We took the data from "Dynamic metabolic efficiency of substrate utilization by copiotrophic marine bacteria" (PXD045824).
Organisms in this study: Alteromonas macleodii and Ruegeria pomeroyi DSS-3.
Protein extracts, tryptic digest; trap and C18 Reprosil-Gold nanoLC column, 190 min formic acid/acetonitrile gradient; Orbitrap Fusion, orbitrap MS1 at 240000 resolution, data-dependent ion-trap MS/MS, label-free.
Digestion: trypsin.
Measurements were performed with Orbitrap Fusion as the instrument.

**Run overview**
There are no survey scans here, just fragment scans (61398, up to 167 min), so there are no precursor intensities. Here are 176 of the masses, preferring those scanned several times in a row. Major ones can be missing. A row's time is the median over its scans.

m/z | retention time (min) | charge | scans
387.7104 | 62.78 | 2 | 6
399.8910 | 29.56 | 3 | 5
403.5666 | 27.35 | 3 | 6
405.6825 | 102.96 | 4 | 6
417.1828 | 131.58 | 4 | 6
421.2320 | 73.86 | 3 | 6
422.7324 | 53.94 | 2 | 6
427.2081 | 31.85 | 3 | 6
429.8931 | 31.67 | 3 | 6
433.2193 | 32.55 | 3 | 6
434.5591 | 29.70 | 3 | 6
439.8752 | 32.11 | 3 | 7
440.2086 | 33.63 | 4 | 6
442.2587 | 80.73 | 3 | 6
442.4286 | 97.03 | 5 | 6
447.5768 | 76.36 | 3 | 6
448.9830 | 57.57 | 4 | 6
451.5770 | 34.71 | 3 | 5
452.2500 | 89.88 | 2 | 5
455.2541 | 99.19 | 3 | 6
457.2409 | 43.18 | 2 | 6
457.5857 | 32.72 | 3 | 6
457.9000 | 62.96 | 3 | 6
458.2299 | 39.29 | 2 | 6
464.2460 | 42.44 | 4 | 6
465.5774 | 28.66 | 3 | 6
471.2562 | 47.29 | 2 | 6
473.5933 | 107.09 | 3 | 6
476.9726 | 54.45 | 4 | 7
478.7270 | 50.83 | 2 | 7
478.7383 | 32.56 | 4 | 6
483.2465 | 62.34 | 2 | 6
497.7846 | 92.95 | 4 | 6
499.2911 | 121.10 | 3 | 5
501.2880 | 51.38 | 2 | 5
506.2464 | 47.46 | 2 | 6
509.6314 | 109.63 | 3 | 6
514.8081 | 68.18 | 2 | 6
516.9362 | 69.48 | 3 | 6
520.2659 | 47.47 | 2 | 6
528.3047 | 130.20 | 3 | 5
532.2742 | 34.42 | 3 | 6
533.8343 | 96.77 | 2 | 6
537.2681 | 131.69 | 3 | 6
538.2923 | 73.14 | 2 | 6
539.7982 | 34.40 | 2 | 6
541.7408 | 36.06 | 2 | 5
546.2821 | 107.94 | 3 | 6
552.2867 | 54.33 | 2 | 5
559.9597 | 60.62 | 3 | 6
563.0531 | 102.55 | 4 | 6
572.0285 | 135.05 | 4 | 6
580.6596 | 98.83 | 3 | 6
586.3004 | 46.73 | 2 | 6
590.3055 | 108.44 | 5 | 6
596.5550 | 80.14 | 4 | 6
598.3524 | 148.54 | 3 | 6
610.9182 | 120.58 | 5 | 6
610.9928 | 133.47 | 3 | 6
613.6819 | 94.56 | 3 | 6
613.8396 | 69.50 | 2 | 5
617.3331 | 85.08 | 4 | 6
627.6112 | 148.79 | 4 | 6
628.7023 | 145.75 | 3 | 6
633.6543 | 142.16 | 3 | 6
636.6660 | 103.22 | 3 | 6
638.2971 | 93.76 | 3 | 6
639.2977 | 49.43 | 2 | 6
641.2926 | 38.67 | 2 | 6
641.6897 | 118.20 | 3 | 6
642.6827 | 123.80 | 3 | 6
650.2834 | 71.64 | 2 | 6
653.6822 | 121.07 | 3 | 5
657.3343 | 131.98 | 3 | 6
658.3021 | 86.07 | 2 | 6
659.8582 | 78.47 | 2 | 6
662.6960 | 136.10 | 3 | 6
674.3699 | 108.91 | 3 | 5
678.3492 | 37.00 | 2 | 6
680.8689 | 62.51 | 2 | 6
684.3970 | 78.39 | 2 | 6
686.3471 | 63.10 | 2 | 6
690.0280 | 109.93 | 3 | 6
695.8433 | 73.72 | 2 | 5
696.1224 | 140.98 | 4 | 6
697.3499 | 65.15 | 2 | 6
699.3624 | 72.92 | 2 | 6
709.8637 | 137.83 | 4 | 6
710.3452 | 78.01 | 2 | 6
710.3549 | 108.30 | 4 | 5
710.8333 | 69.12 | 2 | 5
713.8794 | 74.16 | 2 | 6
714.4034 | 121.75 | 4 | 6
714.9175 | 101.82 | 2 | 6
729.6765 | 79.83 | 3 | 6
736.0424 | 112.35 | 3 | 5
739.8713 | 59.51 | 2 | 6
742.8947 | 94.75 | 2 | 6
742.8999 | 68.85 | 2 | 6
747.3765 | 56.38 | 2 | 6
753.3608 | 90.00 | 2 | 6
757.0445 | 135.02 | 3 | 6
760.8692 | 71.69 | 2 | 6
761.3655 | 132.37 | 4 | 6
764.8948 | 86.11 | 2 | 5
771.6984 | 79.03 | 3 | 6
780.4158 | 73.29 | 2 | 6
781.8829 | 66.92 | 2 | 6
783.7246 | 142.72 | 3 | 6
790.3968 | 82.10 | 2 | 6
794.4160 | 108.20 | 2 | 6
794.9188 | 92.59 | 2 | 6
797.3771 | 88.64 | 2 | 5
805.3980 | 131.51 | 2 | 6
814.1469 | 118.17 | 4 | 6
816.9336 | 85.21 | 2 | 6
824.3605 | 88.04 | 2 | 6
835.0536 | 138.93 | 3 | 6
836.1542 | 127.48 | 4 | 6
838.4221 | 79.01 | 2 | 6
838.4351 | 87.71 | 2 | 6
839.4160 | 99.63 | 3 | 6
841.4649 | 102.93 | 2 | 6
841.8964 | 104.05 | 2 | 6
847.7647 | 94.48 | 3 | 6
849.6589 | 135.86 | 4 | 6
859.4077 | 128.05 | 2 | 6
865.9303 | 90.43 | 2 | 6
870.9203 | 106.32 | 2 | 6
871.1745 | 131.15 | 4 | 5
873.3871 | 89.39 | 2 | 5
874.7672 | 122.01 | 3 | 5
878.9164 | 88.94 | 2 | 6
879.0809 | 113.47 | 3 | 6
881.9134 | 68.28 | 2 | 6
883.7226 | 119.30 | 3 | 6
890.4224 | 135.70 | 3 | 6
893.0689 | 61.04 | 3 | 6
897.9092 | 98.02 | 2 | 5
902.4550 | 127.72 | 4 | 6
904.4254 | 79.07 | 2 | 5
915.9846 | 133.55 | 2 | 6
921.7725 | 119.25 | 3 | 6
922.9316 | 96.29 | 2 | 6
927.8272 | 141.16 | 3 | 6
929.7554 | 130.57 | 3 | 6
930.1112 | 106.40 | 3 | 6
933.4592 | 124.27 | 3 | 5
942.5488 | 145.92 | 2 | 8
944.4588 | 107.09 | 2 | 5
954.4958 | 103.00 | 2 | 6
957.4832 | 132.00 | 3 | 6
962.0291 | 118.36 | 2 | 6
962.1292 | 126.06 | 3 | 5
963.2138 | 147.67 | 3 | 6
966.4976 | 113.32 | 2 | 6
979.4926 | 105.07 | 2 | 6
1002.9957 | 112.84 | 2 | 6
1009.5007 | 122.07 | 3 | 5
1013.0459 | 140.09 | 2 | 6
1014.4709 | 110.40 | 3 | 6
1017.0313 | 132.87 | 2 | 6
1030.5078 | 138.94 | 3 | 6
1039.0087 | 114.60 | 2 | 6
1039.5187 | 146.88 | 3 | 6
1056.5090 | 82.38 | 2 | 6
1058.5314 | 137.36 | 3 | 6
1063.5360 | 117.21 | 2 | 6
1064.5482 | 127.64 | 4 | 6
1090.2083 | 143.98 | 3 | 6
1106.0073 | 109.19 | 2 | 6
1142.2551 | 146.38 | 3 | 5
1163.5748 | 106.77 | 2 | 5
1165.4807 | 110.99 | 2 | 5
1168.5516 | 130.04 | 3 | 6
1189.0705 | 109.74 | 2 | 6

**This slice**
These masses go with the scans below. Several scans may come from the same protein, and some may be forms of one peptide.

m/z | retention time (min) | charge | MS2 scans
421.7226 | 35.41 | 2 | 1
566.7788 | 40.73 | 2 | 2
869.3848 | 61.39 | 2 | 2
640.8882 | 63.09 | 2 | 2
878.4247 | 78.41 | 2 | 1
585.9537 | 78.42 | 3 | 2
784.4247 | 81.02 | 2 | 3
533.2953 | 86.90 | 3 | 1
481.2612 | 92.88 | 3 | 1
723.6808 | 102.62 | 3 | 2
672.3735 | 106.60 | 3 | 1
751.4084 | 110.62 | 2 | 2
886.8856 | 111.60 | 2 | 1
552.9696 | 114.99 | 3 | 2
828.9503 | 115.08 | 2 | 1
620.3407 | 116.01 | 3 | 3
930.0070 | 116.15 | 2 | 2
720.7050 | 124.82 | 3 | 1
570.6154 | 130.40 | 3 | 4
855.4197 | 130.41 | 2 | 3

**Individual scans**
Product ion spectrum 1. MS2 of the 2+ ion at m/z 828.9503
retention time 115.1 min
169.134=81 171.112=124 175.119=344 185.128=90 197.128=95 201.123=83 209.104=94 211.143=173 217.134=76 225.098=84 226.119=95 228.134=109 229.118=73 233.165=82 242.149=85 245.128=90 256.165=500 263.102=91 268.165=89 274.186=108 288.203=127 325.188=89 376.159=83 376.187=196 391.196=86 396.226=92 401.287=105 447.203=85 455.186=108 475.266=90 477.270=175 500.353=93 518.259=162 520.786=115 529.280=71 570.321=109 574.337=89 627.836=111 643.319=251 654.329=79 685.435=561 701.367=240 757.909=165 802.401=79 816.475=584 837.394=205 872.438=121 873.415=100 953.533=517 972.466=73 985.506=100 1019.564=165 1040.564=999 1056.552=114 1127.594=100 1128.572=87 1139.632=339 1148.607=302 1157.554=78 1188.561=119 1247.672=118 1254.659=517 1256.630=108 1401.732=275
Candidate: AALFDVSHMGQVILR, 0.99
Assigned peaks:
1040.56 y9
816.48 y7
685.44 y6
953.53 y8
1254.66 y11
256.17 b3
175.12 y1
1139.63 y10
1401.73 y12
701.37 y12++
376.19 int(LFD)
477.27 y8++
757.91 y13++
518.26 b5
288.20 y2
520.79 y9++
627.84 y11++
570.32 y10++
228.13 int(QV)
401.29 y3
500.35 y4
263.10 int(FD)
185.13 int(AL)
225.10 int(SH)
972.47 b9
Likely interfering peptide: GLLNMAAIAGTPVAHYG (2+, m/z 828.43): b2 171.11, y3 376.16, b5 529.28, y6 643.32, y10 985.51, y11 1056.55

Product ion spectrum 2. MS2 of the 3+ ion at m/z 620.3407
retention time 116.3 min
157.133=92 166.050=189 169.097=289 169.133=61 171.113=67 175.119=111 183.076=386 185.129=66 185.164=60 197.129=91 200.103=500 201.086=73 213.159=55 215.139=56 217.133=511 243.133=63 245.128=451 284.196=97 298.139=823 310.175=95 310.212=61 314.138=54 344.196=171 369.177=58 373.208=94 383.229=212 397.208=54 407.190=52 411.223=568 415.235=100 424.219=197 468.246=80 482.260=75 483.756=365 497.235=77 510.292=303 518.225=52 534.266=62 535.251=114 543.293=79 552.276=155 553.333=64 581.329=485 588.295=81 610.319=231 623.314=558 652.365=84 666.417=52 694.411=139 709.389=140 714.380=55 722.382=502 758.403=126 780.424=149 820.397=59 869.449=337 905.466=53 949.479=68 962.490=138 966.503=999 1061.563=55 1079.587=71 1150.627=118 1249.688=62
Candidate: AQPAEIVALPFVAQNYK, 0.99
Assigned peaks:
966.50 y8
298.14 int(PAE)
411.22 int(PAEI)
623.31 y5
217.13 int(PF-CO)
722.38 y6
200.10 b2
581.33 int(PAEIVA)
245.13 int(PF)
183.08 b2-NH3
483.76 y8++
869.45 y7
510.29 int(PAEIV)
169.10 int(PA)
610.32 b6
424.22 y3
344.20 int(PFV)
552.28 y4
780.42 b8
709.39 b7
1150.63 y10
535.25 y4-NH3
415.24 int(PFVA)
284.20 int(IVA)
310.18 y2
157.13 int(AL-CO)
543.29 int(PFVAQ)
497.24 b5
201.09 int(AE)
1079.59 y9
949.48 y8-NH3
171.11 int(VA)
185.13 int(AL)
243.13 int(EI)
534.27 y4-H2O
1249.69 y11
185.16 int(IV-CO)
215.14 int(EI-CO)
213.16 int(IV)
407.19 y3-NH3

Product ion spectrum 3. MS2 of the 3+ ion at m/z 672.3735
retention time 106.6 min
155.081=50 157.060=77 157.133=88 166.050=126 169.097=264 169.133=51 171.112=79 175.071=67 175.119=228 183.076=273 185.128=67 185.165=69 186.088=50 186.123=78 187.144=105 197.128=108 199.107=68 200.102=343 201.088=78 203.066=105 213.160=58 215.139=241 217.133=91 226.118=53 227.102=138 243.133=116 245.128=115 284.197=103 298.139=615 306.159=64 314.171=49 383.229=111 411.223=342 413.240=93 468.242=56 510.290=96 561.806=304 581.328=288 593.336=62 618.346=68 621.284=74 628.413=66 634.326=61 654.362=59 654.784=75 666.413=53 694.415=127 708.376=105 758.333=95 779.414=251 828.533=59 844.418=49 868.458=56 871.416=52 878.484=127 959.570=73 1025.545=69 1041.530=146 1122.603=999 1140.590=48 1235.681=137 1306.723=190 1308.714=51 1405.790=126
Against scan 2, the neutral mass is about 156.10 Da heavier. Recurring here: that scan's b2. Shifted by that mass: scan 2's y4 to 708.38 (y5 here), y5 to 779.41 (y6 here), y6 to 878.48 (y7 here), y7 to 1025.55 (y8 here), y8 to 1122.60 (y9 here).
Candidate: AQPAEIVALPFVAQNYKR, 0.99
Assigned peaks:
1122.60 y9
298.14 int(PAE)
200.10 b2
411.22 int(PAEI)
561.81 y9++
581.33 int(PAEIVA)
183.08 b2-NH3
779.41 y6
175.12 y1
1306.72 y11
1235.68 y10
878.48 y7
1405.79 y12
708.38 y5
284.20 int(IVA)
510.29 int(PAEIV)
413.24 int(AEIV)
1025.55 y8
618.35 y10++
314.17 int(AEI)
Likely interfering peptide: SDDDEQNAVGLLHWEMR (3+, m/z 672.30): b2 203.07, y2 306.16, y4 621.28, y5 758.33, y6 871.42, y8 1041.53, y9 1140.59

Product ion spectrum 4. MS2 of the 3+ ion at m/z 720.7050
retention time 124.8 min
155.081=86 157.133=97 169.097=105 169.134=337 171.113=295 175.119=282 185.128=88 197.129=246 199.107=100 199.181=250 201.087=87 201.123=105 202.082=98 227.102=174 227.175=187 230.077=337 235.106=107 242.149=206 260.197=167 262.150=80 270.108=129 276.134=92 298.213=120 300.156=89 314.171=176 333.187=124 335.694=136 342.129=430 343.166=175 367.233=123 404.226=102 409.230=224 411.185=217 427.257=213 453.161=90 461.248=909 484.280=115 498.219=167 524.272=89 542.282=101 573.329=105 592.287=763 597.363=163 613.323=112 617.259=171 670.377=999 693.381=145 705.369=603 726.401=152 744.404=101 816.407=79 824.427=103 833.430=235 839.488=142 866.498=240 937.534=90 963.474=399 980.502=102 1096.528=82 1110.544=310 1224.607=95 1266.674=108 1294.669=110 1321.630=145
Candidate: IIAELGLEPEDFQLMGAASR, 0.99
Assigned peaks:
461.25 y5
592.29 y6
705.37 y7
342.13 int(PED)
963.47 y9-NH3
175.12 y1
199.18 a2
833.43 y8
427.26 b4
227.18 b2
314.17 int(IAE)
617.26 int(PEDFQ)
597.36 b6
1321.63 y12
839.49 b8
333.19 y3
298.21 b3
980.50 y9
404.23 y4
300.16 int(ELG)
262.15 y2
816.41 y8-NH3

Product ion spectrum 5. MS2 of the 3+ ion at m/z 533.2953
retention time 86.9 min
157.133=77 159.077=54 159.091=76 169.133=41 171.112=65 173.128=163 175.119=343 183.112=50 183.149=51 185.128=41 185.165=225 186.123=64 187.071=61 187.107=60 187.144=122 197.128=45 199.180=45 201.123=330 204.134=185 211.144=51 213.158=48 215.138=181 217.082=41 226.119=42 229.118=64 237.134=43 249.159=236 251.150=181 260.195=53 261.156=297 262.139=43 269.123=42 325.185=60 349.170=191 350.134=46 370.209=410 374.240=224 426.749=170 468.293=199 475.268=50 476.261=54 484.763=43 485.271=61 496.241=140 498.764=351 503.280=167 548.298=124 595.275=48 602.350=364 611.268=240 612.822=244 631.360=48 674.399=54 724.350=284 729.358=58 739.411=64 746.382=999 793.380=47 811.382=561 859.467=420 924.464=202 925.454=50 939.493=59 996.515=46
Candidate: RTPLYDLHVELGGK, 0.99
Assigned peaks:
746.38 b6
859.47 b7
370.21 y7++
602.35 y6
498.76 b8++
201.12 int(DL-CO)
261.16 y3
612.82 b10++
374.24 y4
468.29 b4
204.13 y2
251.15 int(LH)
426.75 y8++
503.28 y5
548.30 b9++
171.11 int(LG)
186.12 y2-H2O
739.41 y7
229.12 int(DL)
485.27 y5-H2O
187.11 y2-NH3
729.36 b6-NH3
183.15 int(PL-CO)
211.14 int(PL)
631.36 b5
996.52 b8
237.13 int(HV)

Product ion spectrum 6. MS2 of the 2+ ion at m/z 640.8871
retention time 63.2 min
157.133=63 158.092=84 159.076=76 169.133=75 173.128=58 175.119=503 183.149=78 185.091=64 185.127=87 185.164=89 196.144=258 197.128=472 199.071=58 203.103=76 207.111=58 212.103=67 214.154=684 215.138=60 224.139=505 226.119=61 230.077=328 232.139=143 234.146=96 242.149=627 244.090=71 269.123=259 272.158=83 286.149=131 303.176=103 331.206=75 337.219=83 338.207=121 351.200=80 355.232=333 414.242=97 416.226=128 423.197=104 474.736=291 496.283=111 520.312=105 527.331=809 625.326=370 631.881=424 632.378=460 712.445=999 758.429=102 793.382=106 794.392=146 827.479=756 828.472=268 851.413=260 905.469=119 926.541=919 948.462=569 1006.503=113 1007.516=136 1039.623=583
Candidate: QLIVDGKPVVGR, 0.99
Assigned peaks:
712.45 y7
926.54 y9
527.33 y5
827.48 y8
214.15 a2
242.15 b2
1039.62 y10
224.14 b2-H2O
175.12 y1
197.13 int(PV)
632.38 p-NH3++
631.88 p-H2O++
355.23 b3
232.14 y2
338.21 b3-NH3
520.31 y10++
414.24 y8++
158.09 y1-NH3
337.22 b3-H2O
331.21 y3
169.13 int(PV-CO)

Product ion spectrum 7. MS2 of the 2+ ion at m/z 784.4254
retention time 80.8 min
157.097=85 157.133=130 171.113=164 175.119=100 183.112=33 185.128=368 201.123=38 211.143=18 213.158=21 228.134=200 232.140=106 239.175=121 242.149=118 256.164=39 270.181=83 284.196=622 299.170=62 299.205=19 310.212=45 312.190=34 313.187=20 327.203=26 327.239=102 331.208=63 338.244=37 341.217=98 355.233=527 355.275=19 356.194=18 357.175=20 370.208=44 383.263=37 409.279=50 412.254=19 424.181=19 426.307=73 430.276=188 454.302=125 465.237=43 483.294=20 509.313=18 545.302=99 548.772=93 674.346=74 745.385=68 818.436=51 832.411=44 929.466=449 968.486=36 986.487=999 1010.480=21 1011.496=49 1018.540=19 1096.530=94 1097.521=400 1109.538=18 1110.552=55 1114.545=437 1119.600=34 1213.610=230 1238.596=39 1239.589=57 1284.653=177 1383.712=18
Candidate: ALVAVQGPSAEDVVGR, 0.99
Assigned peaks:
986.49 y10
284.20 b3
355.23 b4
929.47 y9
1114.55 y11
1097.52 y11-NH3
185.13 b2
1213.61 y12
228.13 int(VQ)
430.28 y4
1284.65 y13
171.11 int(VA)
157.13 a2
454.30 b5
232.14 y2
327.24 a4
175.12 y1
545.30 y5
1096.53 y11-H2O
548.77 y11-H2O++
157.10 int(VG)
270.18 int(VAV)
674.35 y6
426.31 a5
745.39 y7
331.21 y3
299.17 int(AVQ)
832.41 y8
465.24 y9++
256.16 int(VVG)
383.26 int(LVAV)
213.16 int(LV)
356.19 int(AVQG)
1383.71 y14

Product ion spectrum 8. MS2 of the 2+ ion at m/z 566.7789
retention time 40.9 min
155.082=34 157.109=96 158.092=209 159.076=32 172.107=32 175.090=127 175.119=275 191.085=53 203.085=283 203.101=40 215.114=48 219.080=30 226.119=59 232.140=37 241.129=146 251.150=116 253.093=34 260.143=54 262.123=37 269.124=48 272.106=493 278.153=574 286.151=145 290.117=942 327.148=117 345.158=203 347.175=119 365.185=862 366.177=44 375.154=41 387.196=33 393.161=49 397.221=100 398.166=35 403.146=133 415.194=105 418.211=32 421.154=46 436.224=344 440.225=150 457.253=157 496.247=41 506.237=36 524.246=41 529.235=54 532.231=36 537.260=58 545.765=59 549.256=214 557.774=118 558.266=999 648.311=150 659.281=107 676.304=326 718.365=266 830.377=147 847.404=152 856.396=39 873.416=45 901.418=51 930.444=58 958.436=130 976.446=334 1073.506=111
Candidate: REEGGFPGAGR, 0.99
Assigned peaks:
558.27 p-NH3++
976.45 y10
676.30 b6
175.12 y1
718.37 y8
158.09 y1-NH3
457.25 y5
847.40 y9
440.23 y5-NH3
648.31 a6
830.38 b8
286.15 b2
958.44 b10
557.77 p-H2O++
659.28 b6-NH3
415.19 b3
157.11 y1-H2O
226.12 int(PGA)
930.44 a10
529.24 b5
901.42 b9
269.12 b2-NH3
215.11 y2-NH3
873.42 a9
232.14 y2
398.17 b3-NH3
387.20 a3

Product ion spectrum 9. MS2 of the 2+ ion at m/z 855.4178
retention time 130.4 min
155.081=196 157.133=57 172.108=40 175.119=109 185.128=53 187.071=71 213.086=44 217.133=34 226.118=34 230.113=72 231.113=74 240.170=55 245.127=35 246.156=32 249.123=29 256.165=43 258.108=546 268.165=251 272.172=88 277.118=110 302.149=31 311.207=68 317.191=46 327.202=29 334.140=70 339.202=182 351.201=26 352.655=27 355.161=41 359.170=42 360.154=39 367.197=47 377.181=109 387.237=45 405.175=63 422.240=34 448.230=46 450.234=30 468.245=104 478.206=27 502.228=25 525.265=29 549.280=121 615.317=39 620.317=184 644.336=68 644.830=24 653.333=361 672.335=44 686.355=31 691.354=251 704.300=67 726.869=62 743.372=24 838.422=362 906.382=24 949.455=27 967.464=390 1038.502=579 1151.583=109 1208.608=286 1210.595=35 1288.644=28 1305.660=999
Candidate: AGEFPGLAEFAATMAAR, 0.90
Assigned peaks:
1305.66 y13
1038.50 y10
258.11 b3
967.46 y9
838.42 y8
653.33 y13++
1208.61 y12
268.17 int(PGL)
691.35 y7
155.08 int(PG)
620.32 y6
339.20 int(PGLA)
549.28 y5
277.12 int(EF)
377.18 a4
1151.58 y11
175.12 y1
468.25 int(PGLAE)
230.11 a3
187.07 int(GE)
334.14 int(GEF)
644.34 a7
405.18 b4
726.87 y14++
157.13 int(LA-CO)
185.13 int(LA)
448.23 y4
317.19 y3
672.34 b7
615.32 int(PGLAEF)
245.13 int(FP)
217.13 int(FP-CO)
246.16 y2
302.15 int(FPG)
249.12 int(EF-CO)
1288.64 y13-NH3
949.46 y9-H2O
502.23 b5
743.37 b8

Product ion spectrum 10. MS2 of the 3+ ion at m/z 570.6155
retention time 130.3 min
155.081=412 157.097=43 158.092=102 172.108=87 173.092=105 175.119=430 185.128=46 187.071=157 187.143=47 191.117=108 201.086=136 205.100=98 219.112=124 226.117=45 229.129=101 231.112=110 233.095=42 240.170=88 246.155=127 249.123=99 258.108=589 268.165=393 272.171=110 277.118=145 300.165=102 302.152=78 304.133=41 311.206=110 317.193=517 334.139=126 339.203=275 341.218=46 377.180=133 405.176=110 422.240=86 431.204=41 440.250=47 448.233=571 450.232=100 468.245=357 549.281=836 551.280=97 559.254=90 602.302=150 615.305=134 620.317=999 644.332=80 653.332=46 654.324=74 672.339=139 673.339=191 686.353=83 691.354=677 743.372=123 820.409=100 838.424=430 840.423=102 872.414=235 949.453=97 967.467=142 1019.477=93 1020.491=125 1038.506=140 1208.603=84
The same neutral mass as scan 9, at another charge and at about the same time. Recurring here: scan 9's y5, y6, y7, y8, y9, y10, y12 and y13++.
Candidate: AGEFPGLAEFAATMAAR, 0.90
Assigned peaks:
620.32 y6
549.28 y5
691.35 y7
258.11 b3
448.23 y4
317.19 y3
175.12 y1
838.42 y8
155.08 int(PG)
268.17 int(PGL)
468.25 int(PGLAE)
339.20 int(PGLA)
872.41 b9
673.34 y7-H2O
187.07 int(GE)
602.30 y6-H2O
277.12 int(EF)
967.47 y9
1038.51 y10
672.34 b7
201.09 int(AE)
377.18 a4
246.16 y2
334.14 int(GEF)
1020.49 y10-H2O
219.11 int(FA)
743.37 b8
405.18 b4
191.12 int(FA-CO)
173.09 int(AT)
158.09 y1-NH3
300.17 y3-NH3
229.13 y2-NH3
820.41 y8-H2O
249.12 int(EF-CO)
205.10 int(TM-CO)
949.45 y9-H2O
1019.48 b10
559.25 b6
1208.60 y12
644.33 y13-H2O++
302.15 y6-NH3++
654.32 b7-H2O
653.33 y13++
185.13 int(LA)
233.10 int(TM)
304.13 int(ATM)
431.20 y4-NH3

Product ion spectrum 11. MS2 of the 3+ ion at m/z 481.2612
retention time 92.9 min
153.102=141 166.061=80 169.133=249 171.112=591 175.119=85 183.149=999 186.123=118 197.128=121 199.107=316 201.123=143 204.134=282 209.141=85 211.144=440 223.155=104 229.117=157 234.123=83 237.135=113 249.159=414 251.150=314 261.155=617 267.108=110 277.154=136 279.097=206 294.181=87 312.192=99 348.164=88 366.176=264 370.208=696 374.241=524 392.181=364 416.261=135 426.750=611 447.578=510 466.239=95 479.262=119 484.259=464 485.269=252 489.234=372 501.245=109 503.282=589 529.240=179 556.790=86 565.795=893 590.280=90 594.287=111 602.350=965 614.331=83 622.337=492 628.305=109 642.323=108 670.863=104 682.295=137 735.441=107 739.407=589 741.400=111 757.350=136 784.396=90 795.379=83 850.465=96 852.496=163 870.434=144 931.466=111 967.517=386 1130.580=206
Against scan 5, this peptide measures about 156.10 Da lighter. The peaks in common include scan 5's y2, y3, y4, y5, y6, y7, y7++ and y8++. Shifted by that mass: scan 5's b4 to 312.19 (b3 here), b6 to 590.28 (b5 here).
Candidate: TPLYDLHVELGGK, 0.99
Assigned peaks:
183.15 int(PL-CO)
602.35 y6
565.80 y10++
370.21 y7++
261.16 y3
426.75 y8++
171.11 a2
739.41 y7
503.28 y5
374.24 y4
447.58 y12+++
622.34 y11++
484.26 y9++
211.14 int(PL)
249.16 int(LY-CO)
967.52 y9
489.23 int(PLYD)
392.18 int(LYD)
199.11 b2
251.15 int(LH)
204.13 y2
366.18 int(DLH)
485.27 y5-H2O
279.10 int(YD)
1130.58 y10
529.24 int(YDLH)
852.50 y8
229.12 int(DL)
201.12 int(DL-CO)
277.15 int(LY)
479.26 int(LHVE)
186.12 y2-H2O
237.14 int(HV)
670.86 y12++
223.16 int(LH-CO)
312.19 b3
590.28 b5
294.18 b3-H2O
556.79 y10-H2O++
209.14 int(HV-CO)
Likely interfering peptide: GGMEHLGLPVFNSVHEAK (4+, m/z 481.24): b7 682.30, y7 784.40, b8 795.38, y8 931.47

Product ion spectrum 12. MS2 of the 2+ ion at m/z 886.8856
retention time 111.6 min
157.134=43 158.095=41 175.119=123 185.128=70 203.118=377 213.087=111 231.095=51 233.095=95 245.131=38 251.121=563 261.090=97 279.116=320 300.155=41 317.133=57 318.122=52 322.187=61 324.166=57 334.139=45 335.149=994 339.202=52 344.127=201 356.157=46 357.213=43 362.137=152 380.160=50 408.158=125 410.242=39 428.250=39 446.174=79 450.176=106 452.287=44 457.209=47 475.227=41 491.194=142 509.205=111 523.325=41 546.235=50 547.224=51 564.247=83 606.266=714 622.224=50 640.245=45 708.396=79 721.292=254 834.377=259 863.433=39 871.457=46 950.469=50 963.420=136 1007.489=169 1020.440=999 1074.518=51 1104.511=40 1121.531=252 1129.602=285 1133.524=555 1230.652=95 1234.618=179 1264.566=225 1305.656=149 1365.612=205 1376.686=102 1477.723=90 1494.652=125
Candidate: FMETMLGEIDGVDC[+57.0215]R, 0.99
Assigned peaks:
1020.44 y9
335.15 y2
606.27 y5
251.12 a2
1133.52 y10
279.12 b2
834.38 y7
721.29 y6
1264.57 y11
1365.61 y12
344.13 int(MET-H2O)
362.14 int(MET)
491.19 b4-H2O
963.42 y8
1494.65 y13
408.16 b3
175.12 y1
509.21 b4
213.09 int(ET-H2O)
450.18 y3
261.09 int(ME)
233.10 int(TM)
318.12 y2-NH3
231.10 int(ET)
380.16 a3
640.25 b5
300.16 int(LGE)
245.13 int(ML)

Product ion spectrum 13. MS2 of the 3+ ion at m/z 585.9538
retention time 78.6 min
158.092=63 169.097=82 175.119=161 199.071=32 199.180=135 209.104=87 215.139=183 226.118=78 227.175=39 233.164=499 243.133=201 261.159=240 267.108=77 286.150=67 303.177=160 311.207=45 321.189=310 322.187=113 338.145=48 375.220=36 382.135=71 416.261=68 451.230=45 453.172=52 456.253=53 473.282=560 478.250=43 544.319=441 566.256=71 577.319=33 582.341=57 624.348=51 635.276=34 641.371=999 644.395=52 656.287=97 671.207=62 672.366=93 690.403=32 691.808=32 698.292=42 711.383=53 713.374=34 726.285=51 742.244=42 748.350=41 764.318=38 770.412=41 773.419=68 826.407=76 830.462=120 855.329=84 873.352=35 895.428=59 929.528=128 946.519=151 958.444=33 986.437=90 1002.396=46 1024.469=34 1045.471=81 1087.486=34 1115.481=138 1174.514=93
Candidate: LFLAHEDC[+57.0215]EPAGLGAR, 0.99
Assigned peaks:
641.37 y7
473.28 y5
233.16 a2
544.32 y6
321.19 y7++
261.16 b2
175.12 y1
303.18 y3
1115.48 b9
322.19 int(LAH)
656.29 y12++
1174.51 y11
986.44 b8
209.10 int(AH)
169.10 int(PA)
1045.47 y10
226.12 int(PAG)
267.11 int(HE)
826.41 b7
382.14 int(HED)
416.26 y4
286.15 y3-NH3
158.09 y1-NH3
582.34 b5
456.25 y5-NH3
711.38 b6
453.17 int(AHED)
624.35 y7-NH3
338.15 int(AHE)
451.23 int(LAHE)
770.41 y8
748.35 y14++
1087.49 a9
958.44 a8
691.81 y13++

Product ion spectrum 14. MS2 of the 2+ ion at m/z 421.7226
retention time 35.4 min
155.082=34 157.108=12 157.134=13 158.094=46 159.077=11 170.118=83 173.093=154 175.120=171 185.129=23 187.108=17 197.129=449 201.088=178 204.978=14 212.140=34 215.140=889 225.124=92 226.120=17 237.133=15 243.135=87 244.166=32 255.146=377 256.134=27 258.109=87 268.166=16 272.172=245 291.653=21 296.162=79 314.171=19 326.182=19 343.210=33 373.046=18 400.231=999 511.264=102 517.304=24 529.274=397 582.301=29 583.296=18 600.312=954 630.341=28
Candidate: EIAEGAPR, 0.99
Assigned peaks:
400.23 y4
600.31 y6
215.14 a2
529.27 y5
255.15 y2-NH3
272.17 y2
201.09 int(AE)
175.12 y1
173.09 int(AE-CO)
511.26 y5-H2O
225.12 b2-H2O
243.14 b2
258.11 int(AEG)
296.16 b3-H2O
158.09 y1-NH3
343.21 y3
582.30 y6-H2O
256.13 y5-H2O++
185.13 int(IA)
291.65 y6-H2O++
326.18 y3-NH3
314.17 b3
226.12 int(GAP)
157.13 int(IA-CO)
157.11 y1-H2O

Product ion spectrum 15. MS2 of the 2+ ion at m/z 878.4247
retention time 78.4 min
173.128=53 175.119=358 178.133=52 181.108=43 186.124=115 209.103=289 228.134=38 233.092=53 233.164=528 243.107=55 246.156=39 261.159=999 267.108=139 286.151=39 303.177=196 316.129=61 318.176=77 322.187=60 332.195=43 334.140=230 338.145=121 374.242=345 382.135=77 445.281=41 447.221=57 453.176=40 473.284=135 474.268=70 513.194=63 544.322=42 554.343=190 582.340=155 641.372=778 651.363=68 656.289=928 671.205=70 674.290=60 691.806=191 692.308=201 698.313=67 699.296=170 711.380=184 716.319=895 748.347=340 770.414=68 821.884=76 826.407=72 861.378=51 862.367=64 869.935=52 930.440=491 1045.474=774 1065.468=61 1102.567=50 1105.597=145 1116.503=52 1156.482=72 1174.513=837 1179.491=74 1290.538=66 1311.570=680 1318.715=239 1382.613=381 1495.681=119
Same neutral mass as scan 13, at another charge and at about the same time. Recurring here: that scan's y6, y7, y8, y10, y11, y12++, y13++ and y14++.
Candidate: LFLAHEDC[+57.0215]EPAGLGAR, 0.99
Assigned peaks:
261.16 b2
656.29 y12++
1174.51 y11
641.37 y7
1045.47 y10
1311.57 y12
233.16 a2
930.44 y9
1382.61 y13
175.12 y1
374.24 b3
748.35 y14++
209.10 int(AH)
692.31 y13++ M+1
303.18 y3
691.81 y13++
554.34 a5
711.38 b6
582.34 b5
267.11 int(HE)
473.28 y5
338.15 int(AHE)
1495.68 y14
382.14 int(HED)
821.88 y15++
826.41 b7
770.41 y8
322.19 int(LAH)
181.11 int(AH-CO)
332.20 int(FLA)
544.32 y6
445.28 b4
246.16 y2
286.15 y3-NH3
228.13 int(GLG)
Likely interfering peptide: YSTVQNWYPGDENGK (2+, m/z 879.39): y3 318.18, y4 447.22, y7 716.32, y9 1065.47

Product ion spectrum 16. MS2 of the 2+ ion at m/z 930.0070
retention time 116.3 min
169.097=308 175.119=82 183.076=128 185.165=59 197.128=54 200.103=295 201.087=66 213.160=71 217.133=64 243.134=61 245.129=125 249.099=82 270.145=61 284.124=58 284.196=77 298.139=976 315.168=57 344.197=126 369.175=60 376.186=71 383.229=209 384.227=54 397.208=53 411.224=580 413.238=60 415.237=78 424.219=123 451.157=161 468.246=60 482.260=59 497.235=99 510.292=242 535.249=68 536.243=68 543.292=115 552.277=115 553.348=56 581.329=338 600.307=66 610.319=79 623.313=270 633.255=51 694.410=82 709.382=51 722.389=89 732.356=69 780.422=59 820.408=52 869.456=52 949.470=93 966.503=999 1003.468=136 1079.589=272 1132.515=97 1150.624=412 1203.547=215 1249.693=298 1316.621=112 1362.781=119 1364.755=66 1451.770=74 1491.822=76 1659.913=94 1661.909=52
Same neutral mass as scan 2, at another charge and at about the same time. The peaks in common include scan 2's y4, y5, y6, y7, y8, y9, y10 and y11.
Candidate: AQPAEIVALPFVAQNYK, 0.99
Assigned peaks:
966.50 y8
298.14 int(PAE)
411.22 int(PAEI)
1150.62 y10
581.33 int(PAEIVA)
169.10 int(PA)
1249.69 y11
200.10 b2
1079.59 y9
623.31 y5
510.29 int(PAEIV)
183.08 b2-NH3
344.20 int(PFV)
245.13 int(PF)
424.22 y3
1362.78 y12
543.29 int(PFVAQ)
552.28 y4
497.24 b5
1659.91 y15
949.47 y8-NH3
722.39 y6
610.32 b6
415.24 int(PFVA)
284.20 int(IVA)
1491.82 y13
213.16 int(IV)
535.25 y4-NH3
201.09 int(AE)
217.13 int(PF-CO)
243.13 int(EI)
413.24 int(AEIV)
780.42 b8
185.17 int(IV-CO)
869.46 y7
709.38 b7

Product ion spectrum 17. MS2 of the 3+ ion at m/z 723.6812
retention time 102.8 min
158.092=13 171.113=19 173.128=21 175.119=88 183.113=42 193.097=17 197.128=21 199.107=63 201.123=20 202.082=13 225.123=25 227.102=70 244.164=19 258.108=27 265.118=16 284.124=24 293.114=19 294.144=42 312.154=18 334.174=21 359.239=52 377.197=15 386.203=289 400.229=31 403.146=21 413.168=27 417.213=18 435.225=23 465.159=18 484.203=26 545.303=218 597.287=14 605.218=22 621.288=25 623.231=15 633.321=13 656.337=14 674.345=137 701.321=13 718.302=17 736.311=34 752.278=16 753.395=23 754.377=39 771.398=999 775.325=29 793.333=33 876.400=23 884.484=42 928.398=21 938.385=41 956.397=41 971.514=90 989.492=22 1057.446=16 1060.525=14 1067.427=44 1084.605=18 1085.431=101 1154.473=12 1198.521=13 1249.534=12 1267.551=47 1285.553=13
Candidate: LGYTGEDGYEISIPEGEAIR, 0.99
Assigned peaks:
771.40 y7
386.20 y7++
545.30 y5
674.35 y6
1085.43 b10
971.51 y9
175.12 y1
227.10 int(PE)
199.11 int(PE-CO)
359.24 y3
1267.55 b12-H2O
1067.43 b10-H2O
183.11 int(IS-H2O)
884.48 y8
956.40 b9
938.39 b9-H2O
754.38 y7-NH3
736.31 b7
793.33 b8
775.33 b8-H2O
413.17 int(PEGE)
258.11 int(GEA)
484.20 int(PEGEA)
621.29 b6
284.12 int(PEG)
753.40 y7-H2O
435.23 b4
403.15 int(TGED)
334.17 b3
928.40 a9
173.13 int(IS-CO)
201.12 int(IS)
171.11 b2
293.11 int(YE)
417.21 b4-H2O
1084.61 y10
465.16 int(EDGY)
718.30 b7-H2O
265.12 int(YT)
1057.45 a10
377.20 y7-H2O++
597.29 int(PEGEAI)
656.34 y6-H2O
158.09 y1-NH3
1198.52 b11
1285.55 b12

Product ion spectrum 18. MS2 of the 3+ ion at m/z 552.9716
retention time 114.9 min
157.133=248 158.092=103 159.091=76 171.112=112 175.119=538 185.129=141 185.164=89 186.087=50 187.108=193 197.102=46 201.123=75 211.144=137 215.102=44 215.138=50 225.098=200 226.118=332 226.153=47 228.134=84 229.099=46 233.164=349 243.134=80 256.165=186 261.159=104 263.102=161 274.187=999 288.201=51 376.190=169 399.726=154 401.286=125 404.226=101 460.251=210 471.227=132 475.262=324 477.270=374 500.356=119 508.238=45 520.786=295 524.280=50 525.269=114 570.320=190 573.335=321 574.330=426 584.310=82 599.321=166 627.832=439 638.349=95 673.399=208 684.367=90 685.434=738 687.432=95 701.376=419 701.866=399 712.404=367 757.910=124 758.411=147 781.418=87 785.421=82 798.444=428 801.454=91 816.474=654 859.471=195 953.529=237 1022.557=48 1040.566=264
Same neutral mass as scan 1, in a different charge state and at about the same time. Shared peaks include scan 1's y7, y8, y8++, y9, y9++, y10++, y11++ and y13++.
Candidate: AALFDVSHMGQVILR, 0.90
Assigned peaks:
685.43 y6
816.47 y7
175.12 y1
627.83 y11++
477.27 y8++
520.79 y9++
1040.57 y9
953.53 y8
570.32 y10++
256.17 b3
599.32 b6-H2O
758.41 y13++ M+1
401.29 y3
757.91 y13++
500.36 y4
158.09 y1-NH3
288.20 y2
1022.56 y9-H2O
Likely interfering peptide: KPMLEIFPQLADVR (3+, m/z 552.98): b2 226.15, y2 274.19, y4 460.25, y5 573.34, b6 712.40, y7 798.44, b7 859.47

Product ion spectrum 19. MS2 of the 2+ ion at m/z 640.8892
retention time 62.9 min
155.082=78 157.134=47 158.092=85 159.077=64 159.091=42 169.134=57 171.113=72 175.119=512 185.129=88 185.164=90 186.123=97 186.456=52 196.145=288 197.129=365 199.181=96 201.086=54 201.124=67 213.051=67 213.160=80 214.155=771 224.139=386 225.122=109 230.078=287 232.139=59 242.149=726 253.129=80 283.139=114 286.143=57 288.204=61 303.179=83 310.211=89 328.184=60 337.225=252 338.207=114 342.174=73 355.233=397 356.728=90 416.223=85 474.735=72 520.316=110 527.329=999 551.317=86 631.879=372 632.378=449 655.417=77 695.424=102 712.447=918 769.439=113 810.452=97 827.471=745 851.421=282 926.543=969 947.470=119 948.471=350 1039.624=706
Same precursor as scan 6 and at about the same time. Recurring here: that scan's y1, y2, y5, y7, y8, y9, y10 and y10++.
Candidate: QLIVDGKPVVGR, 0.99
Assigned peaks:
527.33 y5
926.54 y9
712.45 y7
214.16 a2
827.47 y8
242.15 b2
1039.62 y10
175.12 y1
632.38 p-NH3++
355.23 b3
224.14 b2-H2O
631.88 p-H2O++
197.13 int(PV)
337.23 b3-H2O
338.21 b3-NH3
520.32 y10++
225.12 b2-NH3
695.42 y7-NH3
186.12 int(GK)
810.45 y8-NH3
185.16 int(IV-CO)
356.73 y7++
551.32 b5-H2O
158.09 y1-NH3
213.16 int(IV)
655.42 y6
328.18 int(IVD)
232.14 y2
169.13 int(PV-CO)

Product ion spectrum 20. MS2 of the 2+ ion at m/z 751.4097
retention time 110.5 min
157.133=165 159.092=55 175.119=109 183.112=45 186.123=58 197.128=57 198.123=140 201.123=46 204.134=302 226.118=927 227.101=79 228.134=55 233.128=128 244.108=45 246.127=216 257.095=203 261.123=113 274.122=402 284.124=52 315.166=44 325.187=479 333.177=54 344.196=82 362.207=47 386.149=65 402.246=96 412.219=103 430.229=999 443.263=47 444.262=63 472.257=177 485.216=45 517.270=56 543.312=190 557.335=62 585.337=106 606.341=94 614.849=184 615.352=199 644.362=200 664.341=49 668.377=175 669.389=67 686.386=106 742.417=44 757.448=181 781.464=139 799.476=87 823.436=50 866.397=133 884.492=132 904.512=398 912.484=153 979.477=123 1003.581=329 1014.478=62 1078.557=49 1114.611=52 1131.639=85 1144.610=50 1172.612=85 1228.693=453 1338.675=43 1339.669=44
Candidate: LC[+57.0215]PQVFLTLPEGK, 0.99
Assigned peaks:
430.23 y4
226.12 int(PQ)
325.19 int(PQV)
1228.69 y11
274.12 b2
904.51 y8
1003.58 y9
204.13 y2
246.13 a2
644.36 y6
615.35 y11++ M+1
543.31 y5
614.85 y11++
757.45 y7
472.26 int(PQVF)
198.12 int(PQ-CO)
686.39 int(PQVFLT)
585.34 int(PQVFL)
412.22 y4-H2O
606.34 y11-NH3++
1131.64 y10
344.20 int(FLT-H2O)
227.10 int(PE)
386.15 int(C[+57.0215]PQ)
186.12 y2-H2O
228.13 int(QV)
333.18 y3
284.12 int(PEG)
1114.61 y10-NH3
362.21 int(FLT)
485.22 int(C[+57.0215]PQV)
315.17 y3-H2O
1339.67 b12-NH3 M+1
1338.68 b12-NH3

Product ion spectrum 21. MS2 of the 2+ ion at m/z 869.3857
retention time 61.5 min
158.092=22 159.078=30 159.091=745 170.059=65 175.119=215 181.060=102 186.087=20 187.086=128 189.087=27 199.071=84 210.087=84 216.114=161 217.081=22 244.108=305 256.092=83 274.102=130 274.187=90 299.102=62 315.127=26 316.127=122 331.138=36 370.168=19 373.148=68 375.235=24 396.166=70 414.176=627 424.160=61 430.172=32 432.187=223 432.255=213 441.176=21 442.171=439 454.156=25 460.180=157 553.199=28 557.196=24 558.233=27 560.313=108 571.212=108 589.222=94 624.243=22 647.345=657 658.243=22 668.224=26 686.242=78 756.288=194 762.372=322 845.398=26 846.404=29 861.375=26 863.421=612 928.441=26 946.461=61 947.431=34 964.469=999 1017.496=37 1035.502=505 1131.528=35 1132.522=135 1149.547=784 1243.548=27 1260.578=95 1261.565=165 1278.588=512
Candidate: ESGWENATTDSQGTVR, 0.99
Assigned peaks:
964.47 y9
1149.55 y11
159.09 Imm-W
647.35 y6
863.42 y8
1278.59 y12
1035.50 y10
442.17 b4-H2O
762.37 y7
244.11 int(GW)
432.19 a4
175.12 y1
432.26 y4
756.29 b7-H2O
1261.57 y12-NH3
216.11 int(GW-CO)
460.18 b4
1132.52 y11-NH3
274.10 b3
316.13 int(WE)
571.21 b5-H2O
560.31 y5
1260.58 y12-H2O
589.22 b5
274.19 y2
199.07 b2-H2O
256.09 b3-H2O
686.24 b6-NH3
373.15 int(GWE)
946.46 y9-H2O
1017.50 y10-H2O
331.14 int(SGW)
1131.53 y11-H2O
947.43 y9-NH3
430.17 int(WEN)
189.09 a2
315.13 int(ENA)
375.24 y3
158.09 y1-NH3
217.08 b2
186.09 int(NA)

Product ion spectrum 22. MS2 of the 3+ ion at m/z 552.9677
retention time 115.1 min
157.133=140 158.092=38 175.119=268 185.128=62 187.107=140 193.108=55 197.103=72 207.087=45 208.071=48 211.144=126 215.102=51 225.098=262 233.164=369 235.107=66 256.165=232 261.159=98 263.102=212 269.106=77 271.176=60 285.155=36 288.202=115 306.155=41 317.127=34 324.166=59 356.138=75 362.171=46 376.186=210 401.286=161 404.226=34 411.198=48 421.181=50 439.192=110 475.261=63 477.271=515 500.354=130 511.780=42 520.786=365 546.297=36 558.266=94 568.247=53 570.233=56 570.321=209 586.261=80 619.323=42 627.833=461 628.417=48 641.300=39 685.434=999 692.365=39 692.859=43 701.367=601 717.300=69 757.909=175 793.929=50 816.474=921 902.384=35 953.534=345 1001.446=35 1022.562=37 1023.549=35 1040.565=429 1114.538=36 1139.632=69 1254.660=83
Same neutral mass as scan 1, in a different charge state and at about the same time. Recurring here: that scan's y9, y9++, y10, y10++, y11, y11++, y12++ and y13++.
Candidate: AALFDVSHMGQVILR, 0.99
Assigned peaks:
685.43 y6
816.47 y7
701.37 y12++
477.27 y8++
627.83 y11++
1040.57 y9
233.16 int(LF-CO)
520.79 y9++
953.53 y8
175.12 y1
225.10 int(SH)
256.17 b3
263.10 int(FD)
376.19 int(LFD)
570.32 y10++
757.91 y13++
401.29 y3
157.13 int(AL-CO)
187.11 int(VS)
500.35 y4
288.20 y2
439.19 int(DVSH)
261.16 int(LF)
1254.66 y11
269.11 int(HM)
356.14 int(SHM)
197.10 int(SH-CO)
1139.63 y10
235.11 int(FD-CO)
185.13 int(AL)
271.18 y2-NH3
324.17 int(VSH)
215.10 int(DV)
628.42 y5
362.17 int(FDV)
207.09 int(SH-H2O)
692.86 y12-NH3++
511.78 y9-H2O++
619.32 y11-NH3++
306.16 int(VSH-H2O)
692.37 y12-H2O++
158.09 y1-NH3
1022.56 y9-H2O
285.16 int(GQV)
317.13 int(MGQ)

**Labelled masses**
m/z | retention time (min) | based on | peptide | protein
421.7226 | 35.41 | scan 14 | EIAEGAPR | gcvT
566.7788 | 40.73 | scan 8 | REEGGFPGAGR | gcvT
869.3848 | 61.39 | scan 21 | ESGWENATTDSQGTVR | Surface antigen domain-containing protein (V5UZ05)
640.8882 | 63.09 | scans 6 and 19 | QLIVDGKPVVGR | Surface antigen domain-containing protein (V5UZ05)
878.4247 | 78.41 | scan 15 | LFLAHEDC[+57.0215]EPAGLGAR | gcvT
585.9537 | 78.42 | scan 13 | LFLAHEDC[+57.0215]EPAGLGAR | gcvT
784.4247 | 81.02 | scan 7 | ALVAVQGPSAEDVVGR | gcvT
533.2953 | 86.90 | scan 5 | RTPLYDLHVELGGK | gcvT
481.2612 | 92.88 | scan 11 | TPLYDLHVELGGK | gcvT
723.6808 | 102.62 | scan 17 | LGYTGEDGYEISIPEGEAIR | gcvT
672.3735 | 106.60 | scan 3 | AQPAEIVALPFVAQNYKR | gcvT
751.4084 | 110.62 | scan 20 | LC[+57.0215]PQVFLTLPEGK | gcvT
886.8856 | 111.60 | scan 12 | FMETMLGEIDGVDC[+57.0215]R | gcvT
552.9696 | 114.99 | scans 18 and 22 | AALFDVSHMGQVILR | gcvT
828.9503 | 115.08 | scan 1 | AALFDVSHMGQVILR | gcvT
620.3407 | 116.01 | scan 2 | AQPAEIVALPFVAQNYK | gcvT
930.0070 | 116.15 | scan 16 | AQPAEIVALPFVAQNYK | gcvT
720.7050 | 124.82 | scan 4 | IIAELGLEPEDFQLMGAASR | Surface antigen domain-containing protein (V5UZ05)
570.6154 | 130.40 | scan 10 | AGEFPGLAEFAATMAAR | glutathione transferase (Q5LU03)
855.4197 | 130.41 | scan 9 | AGEFPGLAEFAATMAAR | glutathione transferase (Q5LU03)

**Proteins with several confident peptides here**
- Scans 1, 2, 3, 5, 7, 8, 11, 12, 13, 14, 15, 16, 17, 18, 20 and 22: 12 peptides of aminomethyltransferase (gcvT, Q5LLH0). These scans cover residues 7-20, 48-62, 73-85, 143-158, 168-182, 186-205, 209-224, 260-270, 274-281 and 348-365 of its 365 residues.
- Scans 4, 6, 19 and 21: 3 peptides of Surface antigen domain-containing protein (SPO0876a, V5UZ05). These scans cover residues 26-73 of its 115 residues.